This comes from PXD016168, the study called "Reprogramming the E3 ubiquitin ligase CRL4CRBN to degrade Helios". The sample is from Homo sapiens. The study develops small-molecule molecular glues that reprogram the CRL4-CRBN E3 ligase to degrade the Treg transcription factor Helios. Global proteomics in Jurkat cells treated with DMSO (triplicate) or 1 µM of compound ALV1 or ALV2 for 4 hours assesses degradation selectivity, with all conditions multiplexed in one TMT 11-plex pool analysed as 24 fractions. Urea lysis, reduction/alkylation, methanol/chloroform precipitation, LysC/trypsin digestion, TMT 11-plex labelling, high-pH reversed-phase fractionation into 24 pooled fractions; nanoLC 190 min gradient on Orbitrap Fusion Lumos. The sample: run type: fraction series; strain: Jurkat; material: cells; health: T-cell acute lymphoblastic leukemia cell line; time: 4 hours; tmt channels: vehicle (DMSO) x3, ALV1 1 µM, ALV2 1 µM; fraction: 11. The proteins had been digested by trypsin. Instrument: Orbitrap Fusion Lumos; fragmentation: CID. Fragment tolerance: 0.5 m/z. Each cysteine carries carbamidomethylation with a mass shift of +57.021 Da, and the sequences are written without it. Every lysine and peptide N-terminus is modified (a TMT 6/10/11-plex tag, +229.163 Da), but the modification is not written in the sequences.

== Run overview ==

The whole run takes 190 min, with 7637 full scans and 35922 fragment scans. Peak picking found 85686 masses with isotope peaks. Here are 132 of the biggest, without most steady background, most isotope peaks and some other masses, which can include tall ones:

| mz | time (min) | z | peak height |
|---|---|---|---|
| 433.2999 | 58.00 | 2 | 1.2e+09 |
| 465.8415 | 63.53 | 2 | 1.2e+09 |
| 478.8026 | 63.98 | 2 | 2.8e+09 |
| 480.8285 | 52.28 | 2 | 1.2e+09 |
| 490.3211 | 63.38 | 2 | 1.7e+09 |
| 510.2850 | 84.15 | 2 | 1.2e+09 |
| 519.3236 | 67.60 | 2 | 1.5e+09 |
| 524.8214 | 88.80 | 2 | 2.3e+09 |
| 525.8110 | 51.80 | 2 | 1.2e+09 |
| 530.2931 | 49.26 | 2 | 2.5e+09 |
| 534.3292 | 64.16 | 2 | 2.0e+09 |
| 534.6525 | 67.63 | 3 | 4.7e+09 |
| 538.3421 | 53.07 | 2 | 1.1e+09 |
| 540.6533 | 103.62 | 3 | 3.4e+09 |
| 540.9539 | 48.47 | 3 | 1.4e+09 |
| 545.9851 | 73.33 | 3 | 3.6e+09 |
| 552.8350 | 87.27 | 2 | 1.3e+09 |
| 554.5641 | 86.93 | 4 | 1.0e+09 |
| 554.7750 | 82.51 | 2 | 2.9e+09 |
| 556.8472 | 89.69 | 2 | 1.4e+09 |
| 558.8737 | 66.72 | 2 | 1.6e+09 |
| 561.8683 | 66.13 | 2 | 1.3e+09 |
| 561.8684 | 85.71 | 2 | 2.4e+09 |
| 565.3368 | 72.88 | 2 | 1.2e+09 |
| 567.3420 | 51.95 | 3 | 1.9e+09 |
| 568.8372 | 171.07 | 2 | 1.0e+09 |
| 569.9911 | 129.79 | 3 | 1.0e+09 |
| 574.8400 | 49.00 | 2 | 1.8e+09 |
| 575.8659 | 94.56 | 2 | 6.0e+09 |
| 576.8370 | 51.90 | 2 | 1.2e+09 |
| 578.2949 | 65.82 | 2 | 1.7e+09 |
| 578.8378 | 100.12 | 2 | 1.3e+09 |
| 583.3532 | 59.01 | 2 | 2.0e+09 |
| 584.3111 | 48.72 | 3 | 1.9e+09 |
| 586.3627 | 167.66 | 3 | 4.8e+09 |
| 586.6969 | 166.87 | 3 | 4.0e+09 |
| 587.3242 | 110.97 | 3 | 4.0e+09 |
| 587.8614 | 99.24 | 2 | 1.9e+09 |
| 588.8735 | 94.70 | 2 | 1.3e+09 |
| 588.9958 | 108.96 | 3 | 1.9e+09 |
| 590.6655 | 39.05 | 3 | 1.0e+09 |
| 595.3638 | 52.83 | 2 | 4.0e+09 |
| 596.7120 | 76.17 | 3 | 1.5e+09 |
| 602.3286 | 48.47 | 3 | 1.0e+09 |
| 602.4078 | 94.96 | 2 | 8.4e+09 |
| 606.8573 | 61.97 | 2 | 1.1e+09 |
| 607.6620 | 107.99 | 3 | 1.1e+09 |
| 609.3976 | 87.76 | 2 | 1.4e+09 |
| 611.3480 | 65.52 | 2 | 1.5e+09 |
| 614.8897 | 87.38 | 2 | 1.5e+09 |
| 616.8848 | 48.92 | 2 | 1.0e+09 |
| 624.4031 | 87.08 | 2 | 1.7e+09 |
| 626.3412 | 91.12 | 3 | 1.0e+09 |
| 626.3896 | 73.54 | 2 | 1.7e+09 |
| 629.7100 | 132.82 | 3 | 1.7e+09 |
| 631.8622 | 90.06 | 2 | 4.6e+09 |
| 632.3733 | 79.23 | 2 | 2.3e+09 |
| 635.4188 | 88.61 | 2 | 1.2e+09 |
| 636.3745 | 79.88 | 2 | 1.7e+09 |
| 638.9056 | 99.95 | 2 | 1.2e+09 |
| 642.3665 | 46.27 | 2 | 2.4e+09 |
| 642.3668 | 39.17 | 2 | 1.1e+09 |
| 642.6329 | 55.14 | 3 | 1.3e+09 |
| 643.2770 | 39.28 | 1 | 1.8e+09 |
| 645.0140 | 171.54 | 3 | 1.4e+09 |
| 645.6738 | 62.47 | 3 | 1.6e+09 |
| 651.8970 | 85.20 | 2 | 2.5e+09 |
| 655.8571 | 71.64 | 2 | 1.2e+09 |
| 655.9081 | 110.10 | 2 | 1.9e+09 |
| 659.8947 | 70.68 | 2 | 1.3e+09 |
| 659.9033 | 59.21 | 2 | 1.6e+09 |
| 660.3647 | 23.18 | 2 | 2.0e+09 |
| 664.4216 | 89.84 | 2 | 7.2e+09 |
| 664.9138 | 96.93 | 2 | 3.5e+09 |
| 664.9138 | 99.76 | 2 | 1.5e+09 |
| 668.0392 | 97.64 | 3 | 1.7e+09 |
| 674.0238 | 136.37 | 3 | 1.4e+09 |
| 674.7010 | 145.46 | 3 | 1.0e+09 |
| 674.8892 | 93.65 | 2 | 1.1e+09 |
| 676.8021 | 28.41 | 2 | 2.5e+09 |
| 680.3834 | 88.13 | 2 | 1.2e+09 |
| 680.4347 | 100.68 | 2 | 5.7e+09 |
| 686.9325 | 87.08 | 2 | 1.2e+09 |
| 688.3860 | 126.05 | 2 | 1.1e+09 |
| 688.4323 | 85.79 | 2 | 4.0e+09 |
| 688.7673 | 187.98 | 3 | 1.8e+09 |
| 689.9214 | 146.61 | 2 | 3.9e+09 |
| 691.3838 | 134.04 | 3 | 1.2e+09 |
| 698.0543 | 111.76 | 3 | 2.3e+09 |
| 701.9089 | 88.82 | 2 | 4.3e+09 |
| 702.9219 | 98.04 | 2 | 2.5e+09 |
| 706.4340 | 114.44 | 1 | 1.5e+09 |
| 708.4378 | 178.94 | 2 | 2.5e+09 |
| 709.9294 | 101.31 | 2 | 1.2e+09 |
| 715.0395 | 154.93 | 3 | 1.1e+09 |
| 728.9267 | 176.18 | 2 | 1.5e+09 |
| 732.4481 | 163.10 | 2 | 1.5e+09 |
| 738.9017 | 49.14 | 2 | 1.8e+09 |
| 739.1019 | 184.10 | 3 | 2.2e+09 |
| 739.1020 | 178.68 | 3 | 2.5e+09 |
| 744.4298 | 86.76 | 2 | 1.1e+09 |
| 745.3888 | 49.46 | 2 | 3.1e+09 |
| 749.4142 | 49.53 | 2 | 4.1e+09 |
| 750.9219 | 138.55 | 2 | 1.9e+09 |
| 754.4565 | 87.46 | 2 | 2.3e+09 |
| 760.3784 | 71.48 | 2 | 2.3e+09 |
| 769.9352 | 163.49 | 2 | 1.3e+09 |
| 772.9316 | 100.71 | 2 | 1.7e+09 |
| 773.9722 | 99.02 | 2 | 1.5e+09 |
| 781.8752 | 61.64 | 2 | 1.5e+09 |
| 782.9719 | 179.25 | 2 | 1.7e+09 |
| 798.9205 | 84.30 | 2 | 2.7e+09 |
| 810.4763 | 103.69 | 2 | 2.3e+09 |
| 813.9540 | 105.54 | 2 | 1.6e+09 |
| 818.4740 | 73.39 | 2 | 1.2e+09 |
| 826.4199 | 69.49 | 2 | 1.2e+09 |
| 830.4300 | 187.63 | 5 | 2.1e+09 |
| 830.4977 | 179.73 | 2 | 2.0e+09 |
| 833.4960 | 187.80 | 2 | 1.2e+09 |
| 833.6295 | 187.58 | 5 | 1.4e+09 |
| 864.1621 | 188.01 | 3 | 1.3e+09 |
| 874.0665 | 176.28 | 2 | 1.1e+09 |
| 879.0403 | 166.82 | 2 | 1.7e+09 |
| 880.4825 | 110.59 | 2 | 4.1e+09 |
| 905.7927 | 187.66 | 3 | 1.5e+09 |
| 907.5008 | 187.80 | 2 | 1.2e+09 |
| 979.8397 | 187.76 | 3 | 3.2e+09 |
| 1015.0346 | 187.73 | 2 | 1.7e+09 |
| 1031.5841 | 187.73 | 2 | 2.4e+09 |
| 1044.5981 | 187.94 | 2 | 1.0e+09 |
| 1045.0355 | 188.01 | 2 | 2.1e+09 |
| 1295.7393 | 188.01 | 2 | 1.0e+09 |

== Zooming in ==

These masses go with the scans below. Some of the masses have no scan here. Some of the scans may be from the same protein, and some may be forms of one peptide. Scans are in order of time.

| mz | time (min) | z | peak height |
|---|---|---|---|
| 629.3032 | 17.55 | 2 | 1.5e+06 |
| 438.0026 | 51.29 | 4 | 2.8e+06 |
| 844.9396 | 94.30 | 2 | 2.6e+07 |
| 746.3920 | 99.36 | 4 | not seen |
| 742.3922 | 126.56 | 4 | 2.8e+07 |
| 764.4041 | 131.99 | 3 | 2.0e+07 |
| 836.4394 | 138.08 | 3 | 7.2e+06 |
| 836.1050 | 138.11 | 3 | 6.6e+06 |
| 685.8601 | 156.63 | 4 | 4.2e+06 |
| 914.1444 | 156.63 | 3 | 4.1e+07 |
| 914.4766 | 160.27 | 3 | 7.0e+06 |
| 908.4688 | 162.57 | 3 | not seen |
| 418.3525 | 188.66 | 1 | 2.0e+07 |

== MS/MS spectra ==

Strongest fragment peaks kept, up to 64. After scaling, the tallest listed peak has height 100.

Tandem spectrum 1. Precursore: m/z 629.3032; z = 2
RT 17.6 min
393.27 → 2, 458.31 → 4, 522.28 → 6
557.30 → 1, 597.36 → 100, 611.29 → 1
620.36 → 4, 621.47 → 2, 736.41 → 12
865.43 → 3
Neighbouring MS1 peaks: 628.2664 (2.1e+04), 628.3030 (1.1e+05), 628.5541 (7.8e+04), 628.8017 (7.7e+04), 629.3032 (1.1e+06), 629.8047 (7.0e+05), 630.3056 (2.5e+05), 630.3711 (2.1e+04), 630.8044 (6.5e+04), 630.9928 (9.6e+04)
Candidate sequences:
#1 YVEDEM[Oxidation]AR	99%
Identified fragments: 522.28 = y(4) | 736.41 = b(4)

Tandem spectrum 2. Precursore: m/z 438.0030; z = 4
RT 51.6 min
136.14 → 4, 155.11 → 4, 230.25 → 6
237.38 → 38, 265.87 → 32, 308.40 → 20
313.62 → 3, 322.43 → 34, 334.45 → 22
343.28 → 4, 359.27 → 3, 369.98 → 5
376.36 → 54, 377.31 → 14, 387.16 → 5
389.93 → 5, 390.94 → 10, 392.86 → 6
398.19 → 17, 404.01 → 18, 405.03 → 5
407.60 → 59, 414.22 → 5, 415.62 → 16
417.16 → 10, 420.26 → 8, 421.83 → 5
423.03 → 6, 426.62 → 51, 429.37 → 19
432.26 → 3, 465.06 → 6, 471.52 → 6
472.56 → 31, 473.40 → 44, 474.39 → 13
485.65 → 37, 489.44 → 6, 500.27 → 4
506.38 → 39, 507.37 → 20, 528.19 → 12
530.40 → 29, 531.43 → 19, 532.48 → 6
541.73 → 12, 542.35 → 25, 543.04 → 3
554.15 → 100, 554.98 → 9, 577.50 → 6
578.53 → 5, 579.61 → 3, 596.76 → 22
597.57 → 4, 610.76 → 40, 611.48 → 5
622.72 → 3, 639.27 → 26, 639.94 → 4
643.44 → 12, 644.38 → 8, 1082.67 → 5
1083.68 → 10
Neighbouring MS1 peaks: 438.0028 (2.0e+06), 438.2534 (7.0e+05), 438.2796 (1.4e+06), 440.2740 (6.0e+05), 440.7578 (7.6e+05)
Candidate sequences:
#1 IYHYYIHGPK	99%
Identified fragments: 136.14 = imm. Y | 237.38 = y(2)²⁺ | 265.87 = y(3)²⁺ | 322.43 = b(3)²⁺ | 334.45 = y(4)²⁺ | 343.28 = b(1) | 359.27 = y(1)-NH3 | 376.36 = y(1) | 377.31 = y(1) iso1 | 390.94 = y(5)²⁺ | 404.01 = b(4)²⁺ | 407.60 = b(7)³⁺ | 415.62 = y(8)³⁺ | 426.62 = b(8)³⁺ | 472.56 = y(6)²⁺ | 473.40 = y(2) | 474.39 = y(2) iso1 | 485.65 = b(5)²⁺ | 506.38 = b(2) | 530.40 = y(3) | 541.73 = b(6)²⁺ | 554.15 = y(7)²⁺ | 610.76 = b(7)²⁺ | 622.72 = y(8)²⁺ | 639.27 = b(8)²⁺ | 643.44 = b(3) | 1082.67 = b(6)

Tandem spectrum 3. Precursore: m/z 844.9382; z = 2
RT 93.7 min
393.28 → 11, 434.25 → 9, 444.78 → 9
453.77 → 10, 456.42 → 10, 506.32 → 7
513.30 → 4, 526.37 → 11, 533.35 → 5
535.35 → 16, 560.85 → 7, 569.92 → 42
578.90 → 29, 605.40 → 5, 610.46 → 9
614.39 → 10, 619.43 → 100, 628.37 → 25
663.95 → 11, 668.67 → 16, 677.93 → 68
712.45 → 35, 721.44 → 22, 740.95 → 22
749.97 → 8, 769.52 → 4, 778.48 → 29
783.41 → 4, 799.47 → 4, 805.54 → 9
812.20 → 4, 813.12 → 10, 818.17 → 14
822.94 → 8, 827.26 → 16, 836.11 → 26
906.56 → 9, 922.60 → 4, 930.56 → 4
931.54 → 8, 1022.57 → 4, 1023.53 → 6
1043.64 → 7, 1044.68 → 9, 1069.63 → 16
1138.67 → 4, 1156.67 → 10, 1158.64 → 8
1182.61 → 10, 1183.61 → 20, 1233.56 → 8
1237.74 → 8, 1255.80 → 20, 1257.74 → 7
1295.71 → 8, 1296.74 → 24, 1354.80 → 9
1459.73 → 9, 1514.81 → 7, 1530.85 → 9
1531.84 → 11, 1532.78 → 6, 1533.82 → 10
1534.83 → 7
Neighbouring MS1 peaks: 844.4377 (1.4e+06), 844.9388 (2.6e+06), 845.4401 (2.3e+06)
Candidate sequences:
#1 LLPDHTYSVVSGGD	99%
Identified fragments: 434.25 = y(5) | 456.42 = b(2) | 533.35 = y(6) | 535.35 = b(3)-H2O or b(7)²⁺ | 569.92 = b(8)-H2O²⁺ | 578.90 = b(8)²⁺ | 619.43 = b(9)-H2O²⁺ | 668.67 = b(4) | 677.93 = b(10)²⁺ | 712.45 = b(11)-H2O²⁺ | 721.44 = b(11)²⁺ | 749.97 = b(12)²⁺ | 778.48 = b(13)²⁺ | 783.41 = y(8) | 805.54 = b(5) | 836.11 = p-H2O²⁺ | 906.56 = b(6) | 1069.63 = b(7) | 1138.67 = b(8)-H2O | 1156.67 = b(8) | 1233.56 = y(12) | 1237.74 = b(9)-H2O | 1255.80 = b(9) | 1354.80 = b(10)

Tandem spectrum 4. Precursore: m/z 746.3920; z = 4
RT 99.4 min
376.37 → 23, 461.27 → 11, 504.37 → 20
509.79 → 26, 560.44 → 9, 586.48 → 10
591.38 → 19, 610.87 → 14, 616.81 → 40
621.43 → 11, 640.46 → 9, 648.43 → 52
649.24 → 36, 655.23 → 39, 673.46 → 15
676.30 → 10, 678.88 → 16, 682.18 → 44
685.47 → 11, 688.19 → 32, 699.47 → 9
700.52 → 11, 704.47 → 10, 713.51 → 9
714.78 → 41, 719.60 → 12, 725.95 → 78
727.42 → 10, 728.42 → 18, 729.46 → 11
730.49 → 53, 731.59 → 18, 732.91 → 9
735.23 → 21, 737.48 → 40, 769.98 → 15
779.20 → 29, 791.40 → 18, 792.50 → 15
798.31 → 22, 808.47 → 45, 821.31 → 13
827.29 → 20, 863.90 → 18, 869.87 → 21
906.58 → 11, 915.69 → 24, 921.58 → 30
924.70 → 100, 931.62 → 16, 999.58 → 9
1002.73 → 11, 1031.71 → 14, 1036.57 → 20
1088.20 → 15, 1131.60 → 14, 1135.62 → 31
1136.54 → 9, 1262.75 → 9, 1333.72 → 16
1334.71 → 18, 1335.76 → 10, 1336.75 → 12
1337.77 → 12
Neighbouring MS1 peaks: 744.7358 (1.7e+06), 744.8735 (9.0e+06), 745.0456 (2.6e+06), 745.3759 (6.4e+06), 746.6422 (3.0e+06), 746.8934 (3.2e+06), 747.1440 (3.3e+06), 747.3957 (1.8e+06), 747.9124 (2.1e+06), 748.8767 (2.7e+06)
Candidate sequences:
#1 TTPM[Oxidation]DSTGVPHILEHTVLCGSQK	99%
Identified fragments: 376.37 = y(1) | 461.27 = y(6)²⁺ | 504.37 = y(2) | 591.38 = y(3) | 616.81 = y(14)³⁺ or b(10)²⁺ | 648.43 = y(4) | 655.23 = b(16)³⁺ | 676.30 = b(4) or b(11)-H2O²⁺ | 685.47 = b(11)²⁺ | 688.19 = b(17)³⁺ | 725.95 = b(18)³⁺ | 732.91 = b(12)-H2O²⁺ | 791.40 = b(5) | 808.47 = y(5) | 915.69 = y(14)-H2O²⁺ | 921.58 = y(6) | 924.70 = y(14)²⁺ | 931.62 = b(15)²⁺ | 1002.73 = y(16)²⁺ | 1031.71 = b(17)²⁺ | 1036.57 = b(8) | 1135.62 = b(9) | 1136.54 = b(9) iso1

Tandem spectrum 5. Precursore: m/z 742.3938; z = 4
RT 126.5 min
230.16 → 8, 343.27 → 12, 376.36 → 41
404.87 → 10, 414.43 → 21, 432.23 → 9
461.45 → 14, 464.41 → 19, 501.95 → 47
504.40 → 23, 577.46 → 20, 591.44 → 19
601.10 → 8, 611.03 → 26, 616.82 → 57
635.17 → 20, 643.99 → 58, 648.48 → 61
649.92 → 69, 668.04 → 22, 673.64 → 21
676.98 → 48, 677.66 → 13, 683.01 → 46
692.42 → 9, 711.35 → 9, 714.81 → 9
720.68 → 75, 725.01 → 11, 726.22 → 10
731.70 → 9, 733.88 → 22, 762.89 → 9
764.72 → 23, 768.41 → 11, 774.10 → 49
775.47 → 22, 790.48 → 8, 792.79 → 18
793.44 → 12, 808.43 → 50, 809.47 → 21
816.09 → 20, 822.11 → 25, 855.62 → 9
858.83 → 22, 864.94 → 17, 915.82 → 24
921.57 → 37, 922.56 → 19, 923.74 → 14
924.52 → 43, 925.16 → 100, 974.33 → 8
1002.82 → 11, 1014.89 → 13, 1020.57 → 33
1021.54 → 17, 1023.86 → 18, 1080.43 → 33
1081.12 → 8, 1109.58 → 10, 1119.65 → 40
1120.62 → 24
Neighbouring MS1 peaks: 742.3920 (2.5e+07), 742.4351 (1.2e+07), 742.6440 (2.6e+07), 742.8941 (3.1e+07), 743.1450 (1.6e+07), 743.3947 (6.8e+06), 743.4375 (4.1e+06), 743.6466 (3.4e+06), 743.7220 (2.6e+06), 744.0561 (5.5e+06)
Relative to scan 4, this peptide measures about 15.99 Da lighter. The peaks in common include scan 4's y(2), y(3), y(4), y(5), y(6), y(6)²⁺, y(14)²⁺ and y(16)²⁺. Shifted by that mass, divided by the ion's charge: that scan's b(5) to 775.47, b(9) to 1119.65, b(11)²⁺ to 677.66, b(17)²⁺ to 1023.86, b(17)³⁺ to 683.01.
Candidate sequences:
#1 TTPMDSTGVPHILEHTVLCGSQK	99%
Identified fragments: 376.36 = y(1) | 404.87 = y(5)²⁺ | 414.43 = b(2)-H2O | 461.45 = y(6)²⁺ | 504.40 = y(2) | 591.44 = y(3) | 616.82 = y(14)³⁺ | 648.48 = y(4) | 649.92 = y(15)³⁺ or b(16)³⁺ | 677.66 = b(11)²⁺ | 683.01 = b(17)³⁺ | 720.68 = b(18)³⁺ | 725.01 = b(12)-H2O²⁺ | 733.88 = b(12)²⁺ | 774.10 = b(19)³⁺ | 775.47 = b(5) | 790.48 = b(13)²⁺ or y(5)-H2O | 808.43 = y(5) | 809.47 = y(5) iso1 | 921.57 = y(6) | 922.56 = y(6) iso1 | 924.52 = y(14)²⁺ | 974.33 = y(15)²⁺ or b(16)²⁺ | 1002.82 = y(16)²⁺ | 1020.57 = b(8) or y(7) | 1023.86 = b(17)²⁺ | 1080.43 = b(18)²⁺ | 1119.65 = b(9) | 1120.62 = b(9) iso1

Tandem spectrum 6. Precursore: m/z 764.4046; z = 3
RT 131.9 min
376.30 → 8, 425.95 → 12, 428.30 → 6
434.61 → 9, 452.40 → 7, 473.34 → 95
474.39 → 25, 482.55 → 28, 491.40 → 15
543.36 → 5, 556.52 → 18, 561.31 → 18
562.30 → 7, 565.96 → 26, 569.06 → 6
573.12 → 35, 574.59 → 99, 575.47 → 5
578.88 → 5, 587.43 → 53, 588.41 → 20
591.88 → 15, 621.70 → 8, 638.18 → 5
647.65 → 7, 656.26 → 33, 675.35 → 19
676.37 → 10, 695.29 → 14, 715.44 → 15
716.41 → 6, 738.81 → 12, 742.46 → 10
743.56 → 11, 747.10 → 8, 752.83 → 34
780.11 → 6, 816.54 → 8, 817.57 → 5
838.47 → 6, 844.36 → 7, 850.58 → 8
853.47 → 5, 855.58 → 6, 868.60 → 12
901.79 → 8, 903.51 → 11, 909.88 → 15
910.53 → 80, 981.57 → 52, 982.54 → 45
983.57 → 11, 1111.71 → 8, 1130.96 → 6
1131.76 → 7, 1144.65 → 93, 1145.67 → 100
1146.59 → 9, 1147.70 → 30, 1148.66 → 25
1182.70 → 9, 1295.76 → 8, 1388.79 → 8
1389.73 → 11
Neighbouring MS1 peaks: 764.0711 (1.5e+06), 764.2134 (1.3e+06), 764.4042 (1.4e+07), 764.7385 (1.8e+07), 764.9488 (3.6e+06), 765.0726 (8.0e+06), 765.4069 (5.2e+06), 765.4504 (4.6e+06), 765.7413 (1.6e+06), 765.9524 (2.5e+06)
Candidate sequences:
#1 TASDYTLYPFSTQNPK	99%
Identified fragments: 376.30 = y(1) | 452.40 = y(6)²⁺ | 473.34 = y(2) | 474.39 = y(2) iso1 | 491.40 = b(7)²⁺ | 573.12 = b(8)²⁺ | 574.59 = y(8)²⁺ | 587.43 = y(3) | 588.41 = y(3) iso1 | 621.70 = b(9)²⁺ | 656.26 = y(9)²⁺ | 695.29 = b(10)²⁺ | 715.44 = y(4) | 716.41 = y(4) iso1 | 738.81 = b(11)²⁺ | 780.11 = b(12)-H2O²⁺ | 816.54 = y(5) | 817.57 = y(5) iso1 | 850.58 = b(6)-H2O | 868.60 = b(6) | 903.51 = y(6) | 909.88 = b(14)²⁺ | 981.57 = b(7) | 1144.65 = b(8) | 1147.70 = y(8) | 1148.66 = y(8) iso1 | 1388.79 = b(10)

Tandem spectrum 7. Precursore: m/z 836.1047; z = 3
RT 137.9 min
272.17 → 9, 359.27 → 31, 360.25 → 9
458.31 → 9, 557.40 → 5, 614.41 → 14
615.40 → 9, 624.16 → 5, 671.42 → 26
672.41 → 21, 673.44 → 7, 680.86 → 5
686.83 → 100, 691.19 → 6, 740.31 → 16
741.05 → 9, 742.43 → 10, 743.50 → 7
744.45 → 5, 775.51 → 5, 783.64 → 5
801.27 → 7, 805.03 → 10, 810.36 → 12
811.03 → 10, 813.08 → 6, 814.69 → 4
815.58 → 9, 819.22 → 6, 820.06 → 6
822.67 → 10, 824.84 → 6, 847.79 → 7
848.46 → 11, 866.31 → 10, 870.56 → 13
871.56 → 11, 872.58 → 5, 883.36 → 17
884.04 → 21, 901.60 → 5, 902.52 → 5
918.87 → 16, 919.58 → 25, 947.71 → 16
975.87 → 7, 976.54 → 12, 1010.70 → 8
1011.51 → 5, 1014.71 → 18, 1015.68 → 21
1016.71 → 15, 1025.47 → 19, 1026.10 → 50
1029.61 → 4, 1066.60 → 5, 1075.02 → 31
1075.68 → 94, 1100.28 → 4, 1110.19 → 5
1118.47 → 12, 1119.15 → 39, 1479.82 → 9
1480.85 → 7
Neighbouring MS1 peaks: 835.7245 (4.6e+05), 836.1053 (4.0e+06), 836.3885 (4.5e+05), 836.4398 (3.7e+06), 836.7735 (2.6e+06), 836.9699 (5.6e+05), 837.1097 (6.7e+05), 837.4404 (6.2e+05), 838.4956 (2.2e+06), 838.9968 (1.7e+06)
Candidate sequences:
#1 VEDNTLISYDVSAGAAGGVVSPR	99%
Identified fragments: 272.17 = y(2) | 359.27 = y(3) | 360.25 = y(3) iso1 | 458.31 = y(4) or b(2) | 557.40 = y(5) | 614.41 = y(6) | 671.42 = y(7) | 740.31 = b(11)²⁺ | 742.43 = y(8) | 783.64 = b(12)²⁺ | 819.22 = b(13)²⁺ | 870.56 = y(10) | 918.87 = b(16)²⁺ | 1014.71 = b(7) | 1025.47 = y(21)²⁺ or b(19)²⁺ | 1075.02 = b(20)²⁺ | 1118.47 = b(21)²⁺

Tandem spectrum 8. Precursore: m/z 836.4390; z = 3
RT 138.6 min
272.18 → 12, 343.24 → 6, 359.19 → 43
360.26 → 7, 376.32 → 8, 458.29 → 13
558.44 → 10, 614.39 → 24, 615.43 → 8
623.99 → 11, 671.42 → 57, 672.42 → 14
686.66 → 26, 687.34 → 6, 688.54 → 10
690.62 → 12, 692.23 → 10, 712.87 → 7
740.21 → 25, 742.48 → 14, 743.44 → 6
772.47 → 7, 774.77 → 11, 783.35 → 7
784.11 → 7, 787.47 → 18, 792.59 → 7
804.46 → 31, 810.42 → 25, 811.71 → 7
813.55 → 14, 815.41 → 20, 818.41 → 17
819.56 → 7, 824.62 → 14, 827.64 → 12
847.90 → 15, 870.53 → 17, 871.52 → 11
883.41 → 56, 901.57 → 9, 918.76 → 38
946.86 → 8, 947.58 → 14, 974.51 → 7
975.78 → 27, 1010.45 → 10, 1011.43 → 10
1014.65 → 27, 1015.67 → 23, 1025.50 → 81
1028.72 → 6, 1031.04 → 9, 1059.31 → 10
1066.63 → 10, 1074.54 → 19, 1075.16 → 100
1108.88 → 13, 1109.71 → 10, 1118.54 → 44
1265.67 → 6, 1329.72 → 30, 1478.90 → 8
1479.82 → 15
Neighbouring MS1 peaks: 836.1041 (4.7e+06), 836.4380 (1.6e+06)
Compared with scan 7, this peptide measures about 1.00 Da heavier. Shared peaks include that scan's b(20)²⁺, b(21)²⁺, y(2), y(3), y(6), y(7), y(8) and y(10).
Candidate sequences:
#1 VEDN[Deamidated]TLISYDVSAGAAGGVVSPR	55%
#2 VEDNTLISYDVSAGAAGGVVSPR at M+1	30%
The extra dalton could be deamidation or an isotope peak.
Identified fragments (best match): 272.18 = y(2) | 359.19 = y(3) | 360.26 = y(3) iso1 | 458.29 = y(4) or b(2) | 614.39 = y(6) | 615.43 = y(6) iso1 | 671.42 = y(7) | 672.42 = y(7) iso1 | 742.48 = y(8) | 743.44 = y(8) iso1 | 772.47 = b(5)-NH3 | 784.11 = b(12)²⁺ | 810.42 = b(13)-H2O²⁺ | 813.55 = y(9) | 847.90 = b(14)²⁺ | 870.53 = y(10) | 871.52 = y(10) iso1 | 883.41 = b(15)²⁺ | 901.57 = y(19)-H2O²⁺ | 918.76 = b(16)²⁺ | 947.58 = b(17)²⁺ | 1025.50 = y(21)²⁺ or b(19)²⁺ | 1028.72 = y(12) | 1075.16 = b(20)²⁺ | 1118.54 = b(21)²⁺ | 1265.67 = b(9) | 1479.82 = b(11)

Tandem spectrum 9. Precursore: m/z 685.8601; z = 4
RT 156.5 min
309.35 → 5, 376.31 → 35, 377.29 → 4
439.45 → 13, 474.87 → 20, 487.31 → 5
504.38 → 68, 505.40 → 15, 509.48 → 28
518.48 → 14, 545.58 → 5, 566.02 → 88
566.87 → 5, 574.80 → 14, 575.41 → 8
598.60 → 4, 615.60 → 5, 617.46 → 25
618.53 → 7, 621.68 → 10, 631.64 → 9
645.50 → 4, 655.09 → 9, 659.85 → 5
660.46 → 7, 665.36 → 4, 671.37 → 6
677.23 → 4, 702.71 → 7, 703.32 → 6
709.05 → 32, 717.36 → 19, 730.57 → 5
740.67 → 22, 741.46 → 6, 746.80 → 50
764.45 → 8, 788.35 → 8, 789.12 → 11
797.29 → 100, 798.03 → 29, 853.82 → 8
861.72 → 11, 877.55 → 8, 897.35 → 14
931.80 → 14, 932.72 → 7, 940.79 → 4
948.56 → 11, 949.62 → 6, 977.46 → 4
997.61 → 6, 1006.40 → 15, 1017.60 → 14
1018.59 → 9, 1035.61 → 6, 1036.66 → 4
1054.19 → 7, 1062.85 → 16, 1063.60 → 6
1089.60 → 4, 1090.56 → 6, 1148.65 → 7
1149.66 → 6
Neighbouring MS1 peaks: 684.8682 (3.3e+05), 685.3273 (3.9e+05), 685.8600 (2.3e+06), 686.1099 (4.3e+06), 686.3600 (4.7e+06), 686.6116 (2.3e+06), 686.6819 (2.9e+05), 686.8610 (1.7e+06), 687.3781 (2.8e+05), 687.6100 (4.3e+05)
Candidate sequences:
#1 QGEYGLASICNGGGGASAMLIQK	99%
Identified fragments: 309.35 = y(3)²⁺ | 376.31 = y(1) | 377.29 = y(1) iso1 | 439.45 = b(6)²⁺ | 474.87 = b(7)²⁺ | 487.31 = y(2)-NH3 | 504.38 = y(2) | 505.40 = y(2) iso1 | 518.48 = b(8)²⁺ | 617.46 = y(3) | 618.53 = y(3) iso1 | 631.64 = y(11)²⁺ | 655.09 = b(10)²⁺ | 659.85 = y(12)²⁺ | 717.36 = y(13)²⁺ | 730.57 = y(4) | 740.67 = b(12)²⁺ | 764.45 = b(5) | 797.29 = y(14)²⁺ or b(14)²⁺ | 853.82 = y(15)²⁺ | 861.72 = y(5) or b(16)²⁺ | 877.55 = b(6) | 897.35 = y(16)²⁺ | 948.56 = b(7) | 949.62 = b(7) iso1 | 1006.40 = b(19)²⁺ | 1017.60 = y(19)²⁺ or b(8)-H2O | 1035.61 = b(8) | 1036.66 = b(8) iso1 | 1062.85 = b(20)²⁺ | 1148.65 = b(9) | 1149.66 = b(9) iso1

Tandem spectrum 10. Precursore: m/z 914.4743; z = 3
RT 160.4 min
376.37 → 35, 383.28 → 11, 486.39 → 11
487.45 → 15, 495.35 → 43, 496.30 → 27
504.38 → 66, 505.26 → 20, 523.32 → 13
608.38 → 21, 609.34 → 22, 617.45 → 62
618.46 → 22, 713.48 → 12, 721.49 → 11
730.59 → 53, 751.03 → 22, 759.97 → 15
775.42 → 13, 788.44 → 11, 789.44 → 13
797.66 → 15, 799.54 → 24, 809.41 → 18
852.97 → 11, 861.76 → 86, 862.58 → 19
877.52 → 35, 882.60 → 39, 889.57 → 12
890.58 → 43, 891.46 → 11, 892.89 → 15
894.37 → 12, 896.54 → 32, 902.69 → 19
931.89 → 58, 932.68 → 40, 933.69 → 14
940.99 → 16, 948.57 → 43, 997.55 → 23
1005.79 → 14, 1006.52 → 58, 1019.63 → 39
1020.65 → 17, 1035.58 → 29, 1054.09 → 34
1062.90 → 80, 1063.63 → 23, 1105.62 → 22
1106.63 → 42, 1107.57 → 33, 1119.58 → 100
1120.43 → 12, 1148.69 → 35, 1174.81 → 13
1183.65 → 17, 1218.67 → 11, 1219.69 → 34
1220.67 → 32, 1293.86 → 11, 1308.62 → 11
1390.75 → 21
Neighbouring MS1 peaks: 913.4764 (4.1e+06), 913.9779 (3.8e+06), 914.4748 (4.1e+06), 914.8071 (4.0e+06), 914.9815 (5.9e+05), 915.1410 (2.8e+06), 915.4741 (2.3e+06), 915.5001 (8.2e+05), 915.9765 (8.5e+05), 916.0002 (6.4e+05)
Compared with scan 9, this peptide measures about 0.99 Da heavier. Recurring here: that scan's b(8), b(9), b(19)²⁺, b(20)²⁺, y(1), y(2), y(3) and y(4).
Candidate sequences:
#1 QGEYGLASICN[Deamidated]GGGGASAMLIQK	90%
Identified fragments: 376.37 = y(1) | 486.39 = y(2)-H2O | 504.38 = y(2) | 505.26 = y(2) iso1 | 617.45 = y(3) | 618.46 = y(3) iso1 | 730.59 = y(4) | 797.66 = y(14)²⁺ | 852.97 = b(16)-H2O²⁺ | 861.76 = y(5) or b(16)²⁺ | 877.52 = b(6) | 896.54 = b(17)-H2O²⁺ | 932.68 = y(6) | 933.69 = y(6) iso1 | 940.99 = b(18)²⁺ | 948.57 = b(7) | 997.55 = b(19)-H2O²⁺ | 1006.52 = b(19)²⁺ | 1019.63 = y(7) | 1020.65 = y(7) iso1 | 1035.58 = b(8) | 1054.09 = b(20)-H2O²⁺ | 1062.90 = b(20)²⁺ | 1119.58 = b(21)²⁺ | 1148.69 = b(9) | 1174.81 = b(22)-H2O²⁺ | 1183.65 = b(22)²⁺ or y(22)-H2O²⁺ | 1308.62 = b(10)

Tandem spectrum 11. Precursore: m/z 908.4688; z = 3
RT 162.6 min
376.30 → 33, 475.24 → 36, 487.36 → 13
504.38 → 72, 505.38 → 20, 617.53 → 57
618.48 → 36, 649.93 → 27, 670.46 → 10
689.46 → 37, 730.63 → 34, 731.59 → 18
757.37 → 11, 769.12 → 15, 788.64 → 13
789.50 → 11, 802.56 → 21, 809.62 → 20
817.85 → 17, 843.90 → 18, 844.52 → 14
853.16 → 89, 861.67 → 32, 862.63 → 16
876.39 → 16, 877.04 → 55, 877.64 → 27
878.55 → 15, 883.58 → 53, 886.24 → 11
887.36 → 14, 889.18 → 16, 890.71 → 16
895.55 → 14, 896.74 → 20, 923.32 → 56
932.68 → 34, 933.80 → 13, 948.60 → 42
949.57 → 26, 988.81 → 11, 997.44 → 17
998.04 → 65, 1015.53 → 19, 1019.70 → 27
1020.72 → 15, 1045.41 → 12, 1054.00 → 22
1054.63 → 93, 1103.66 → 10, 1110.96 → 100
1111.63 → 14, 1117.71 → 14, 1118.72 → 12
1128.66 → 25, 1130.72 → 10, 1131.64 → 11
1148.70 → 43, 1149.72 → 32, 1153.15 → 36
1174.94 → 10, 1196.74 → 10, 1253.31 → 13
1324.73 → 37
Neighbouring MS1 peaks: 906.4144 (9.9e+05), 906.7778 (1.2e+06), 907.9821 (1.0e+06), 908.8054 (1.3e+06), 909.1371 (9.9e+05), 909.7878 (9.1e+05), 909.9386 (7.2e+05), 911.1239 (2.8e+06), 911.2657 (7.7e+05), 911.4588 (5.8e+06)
Compared with scan 9, the neutral mass is about 17.03 Da lighter. The peaks in common include scan 9's b(6), b(7), b(9), y(1), y(2), y(3) and y(4). Shifted by that mass, divided by the ion's charge: that scan's b(19)²⁺ to 997.44, b(20)²⁺ to 1054.00.
Candidate sequences:
#1 QGEYGLASICN[Ammonia-loss]GGGGASAMLIQK	70%
Identified fragments: 376.30 = y(1) | 487.36 = y(2)-NH3 | 504.38 = y(2) | 505.38 = y(2) iso1 | 617.53 = y(3) | 689.46 = b(4)-H2O | 730.63 = y(4) | 731.59 = y(4) iso1 | 788.64 = y(14)²⁺ | 853.16 = b(16)²⁺ | 861.67 = y(5) | 862.63 = y(5) iso1 | 877.64 = b(6) | 878.55 = b(6) iso1 | 896.74 = b(17)²⁺ | 932.68 = y(6) | 933.80 = y(6) iso1 | 948.60 = b(7) | 949.57 = b(7) iso1 | 997.44 = b(19)²⁺ | 1019.70 = y(7) | 1020.72 = y(7) iso1 | 1054.00 = b(20)²⁺ | 1110.96 = b(21)²⁺ | 1130.72 = b(9)-H2O or y(9)-NH3 | 1131.64 = b(9)-NH3 | 1148.70 = b(9) | 1149.72 = b(9) iso1 | 1174.94 = b(22)²⁺ or y(22)-H2O²⁺

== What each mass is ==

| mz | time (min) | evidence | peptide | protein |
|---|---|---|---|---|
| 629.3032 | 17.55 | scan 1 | YVEDEM[Oxidation]AR | SMCHD1 |
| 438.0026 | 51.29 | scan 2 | IYHYYIHGPK | SMCHD1 |
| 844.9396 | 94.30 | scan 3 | LLPDHTYSVVSGGD | PITRM1 |
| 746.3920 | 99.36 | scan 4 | TTPM[Oxidation]DSTGVPHILEHTVLCGSQK | PITRM1 |
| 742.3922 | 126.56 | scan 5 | TTPMDSTGVPHILEHTVLCGSQK | PITRM1 |
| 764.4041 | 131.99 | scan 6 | TASDYTLYPFSTQNPK | PITRM1 |
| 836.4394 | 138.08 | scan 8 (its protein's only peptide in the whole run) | VEDN[Deamidated]TLISYDVSAGAAGGVVSPR (uncertain) | STARD3 (rests on one peptide) |
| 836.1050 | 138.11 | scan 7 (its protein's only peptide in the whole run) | VEDNTLISYDVSAGAAGGVVSPR | STARD3 (rests on one peptide) |
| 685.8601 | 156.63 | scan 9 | QGEYGLASICNGGGGASAMLIQK | ACAT1 |
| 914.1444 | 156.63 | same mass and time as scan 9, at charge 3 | QGEYGLASICNGGGGASAMLIQK | ACAT1 |
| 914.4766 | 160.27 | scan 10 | QGEYGLASICN[Deamidated]GGGGASAMLIQK | ACAT1 |
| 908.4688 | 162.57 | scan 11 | QGEYGLASICN[Ammonia-loss]GGGGASAMLIQK (uncertain) | ACAT1, if the peptide is right |
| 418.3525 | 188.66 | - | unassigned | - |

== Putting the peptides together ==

- Scans 1 and 2: 2 peptides of Structural maintenance of chromosomes flexible hinge domain-containing protein 1 (SMCHD1, A6NHR9). These scans cover residues 349-358 and 681-688 of its 2005 residues.
- Scans 3, 4, 5 and 6: 3 peptides of Presequence protease, mitochondrial (PITRM1, Q5JRX3). These scans cover residues 94-116, 139-154 and 225-238 of its 1037 residues.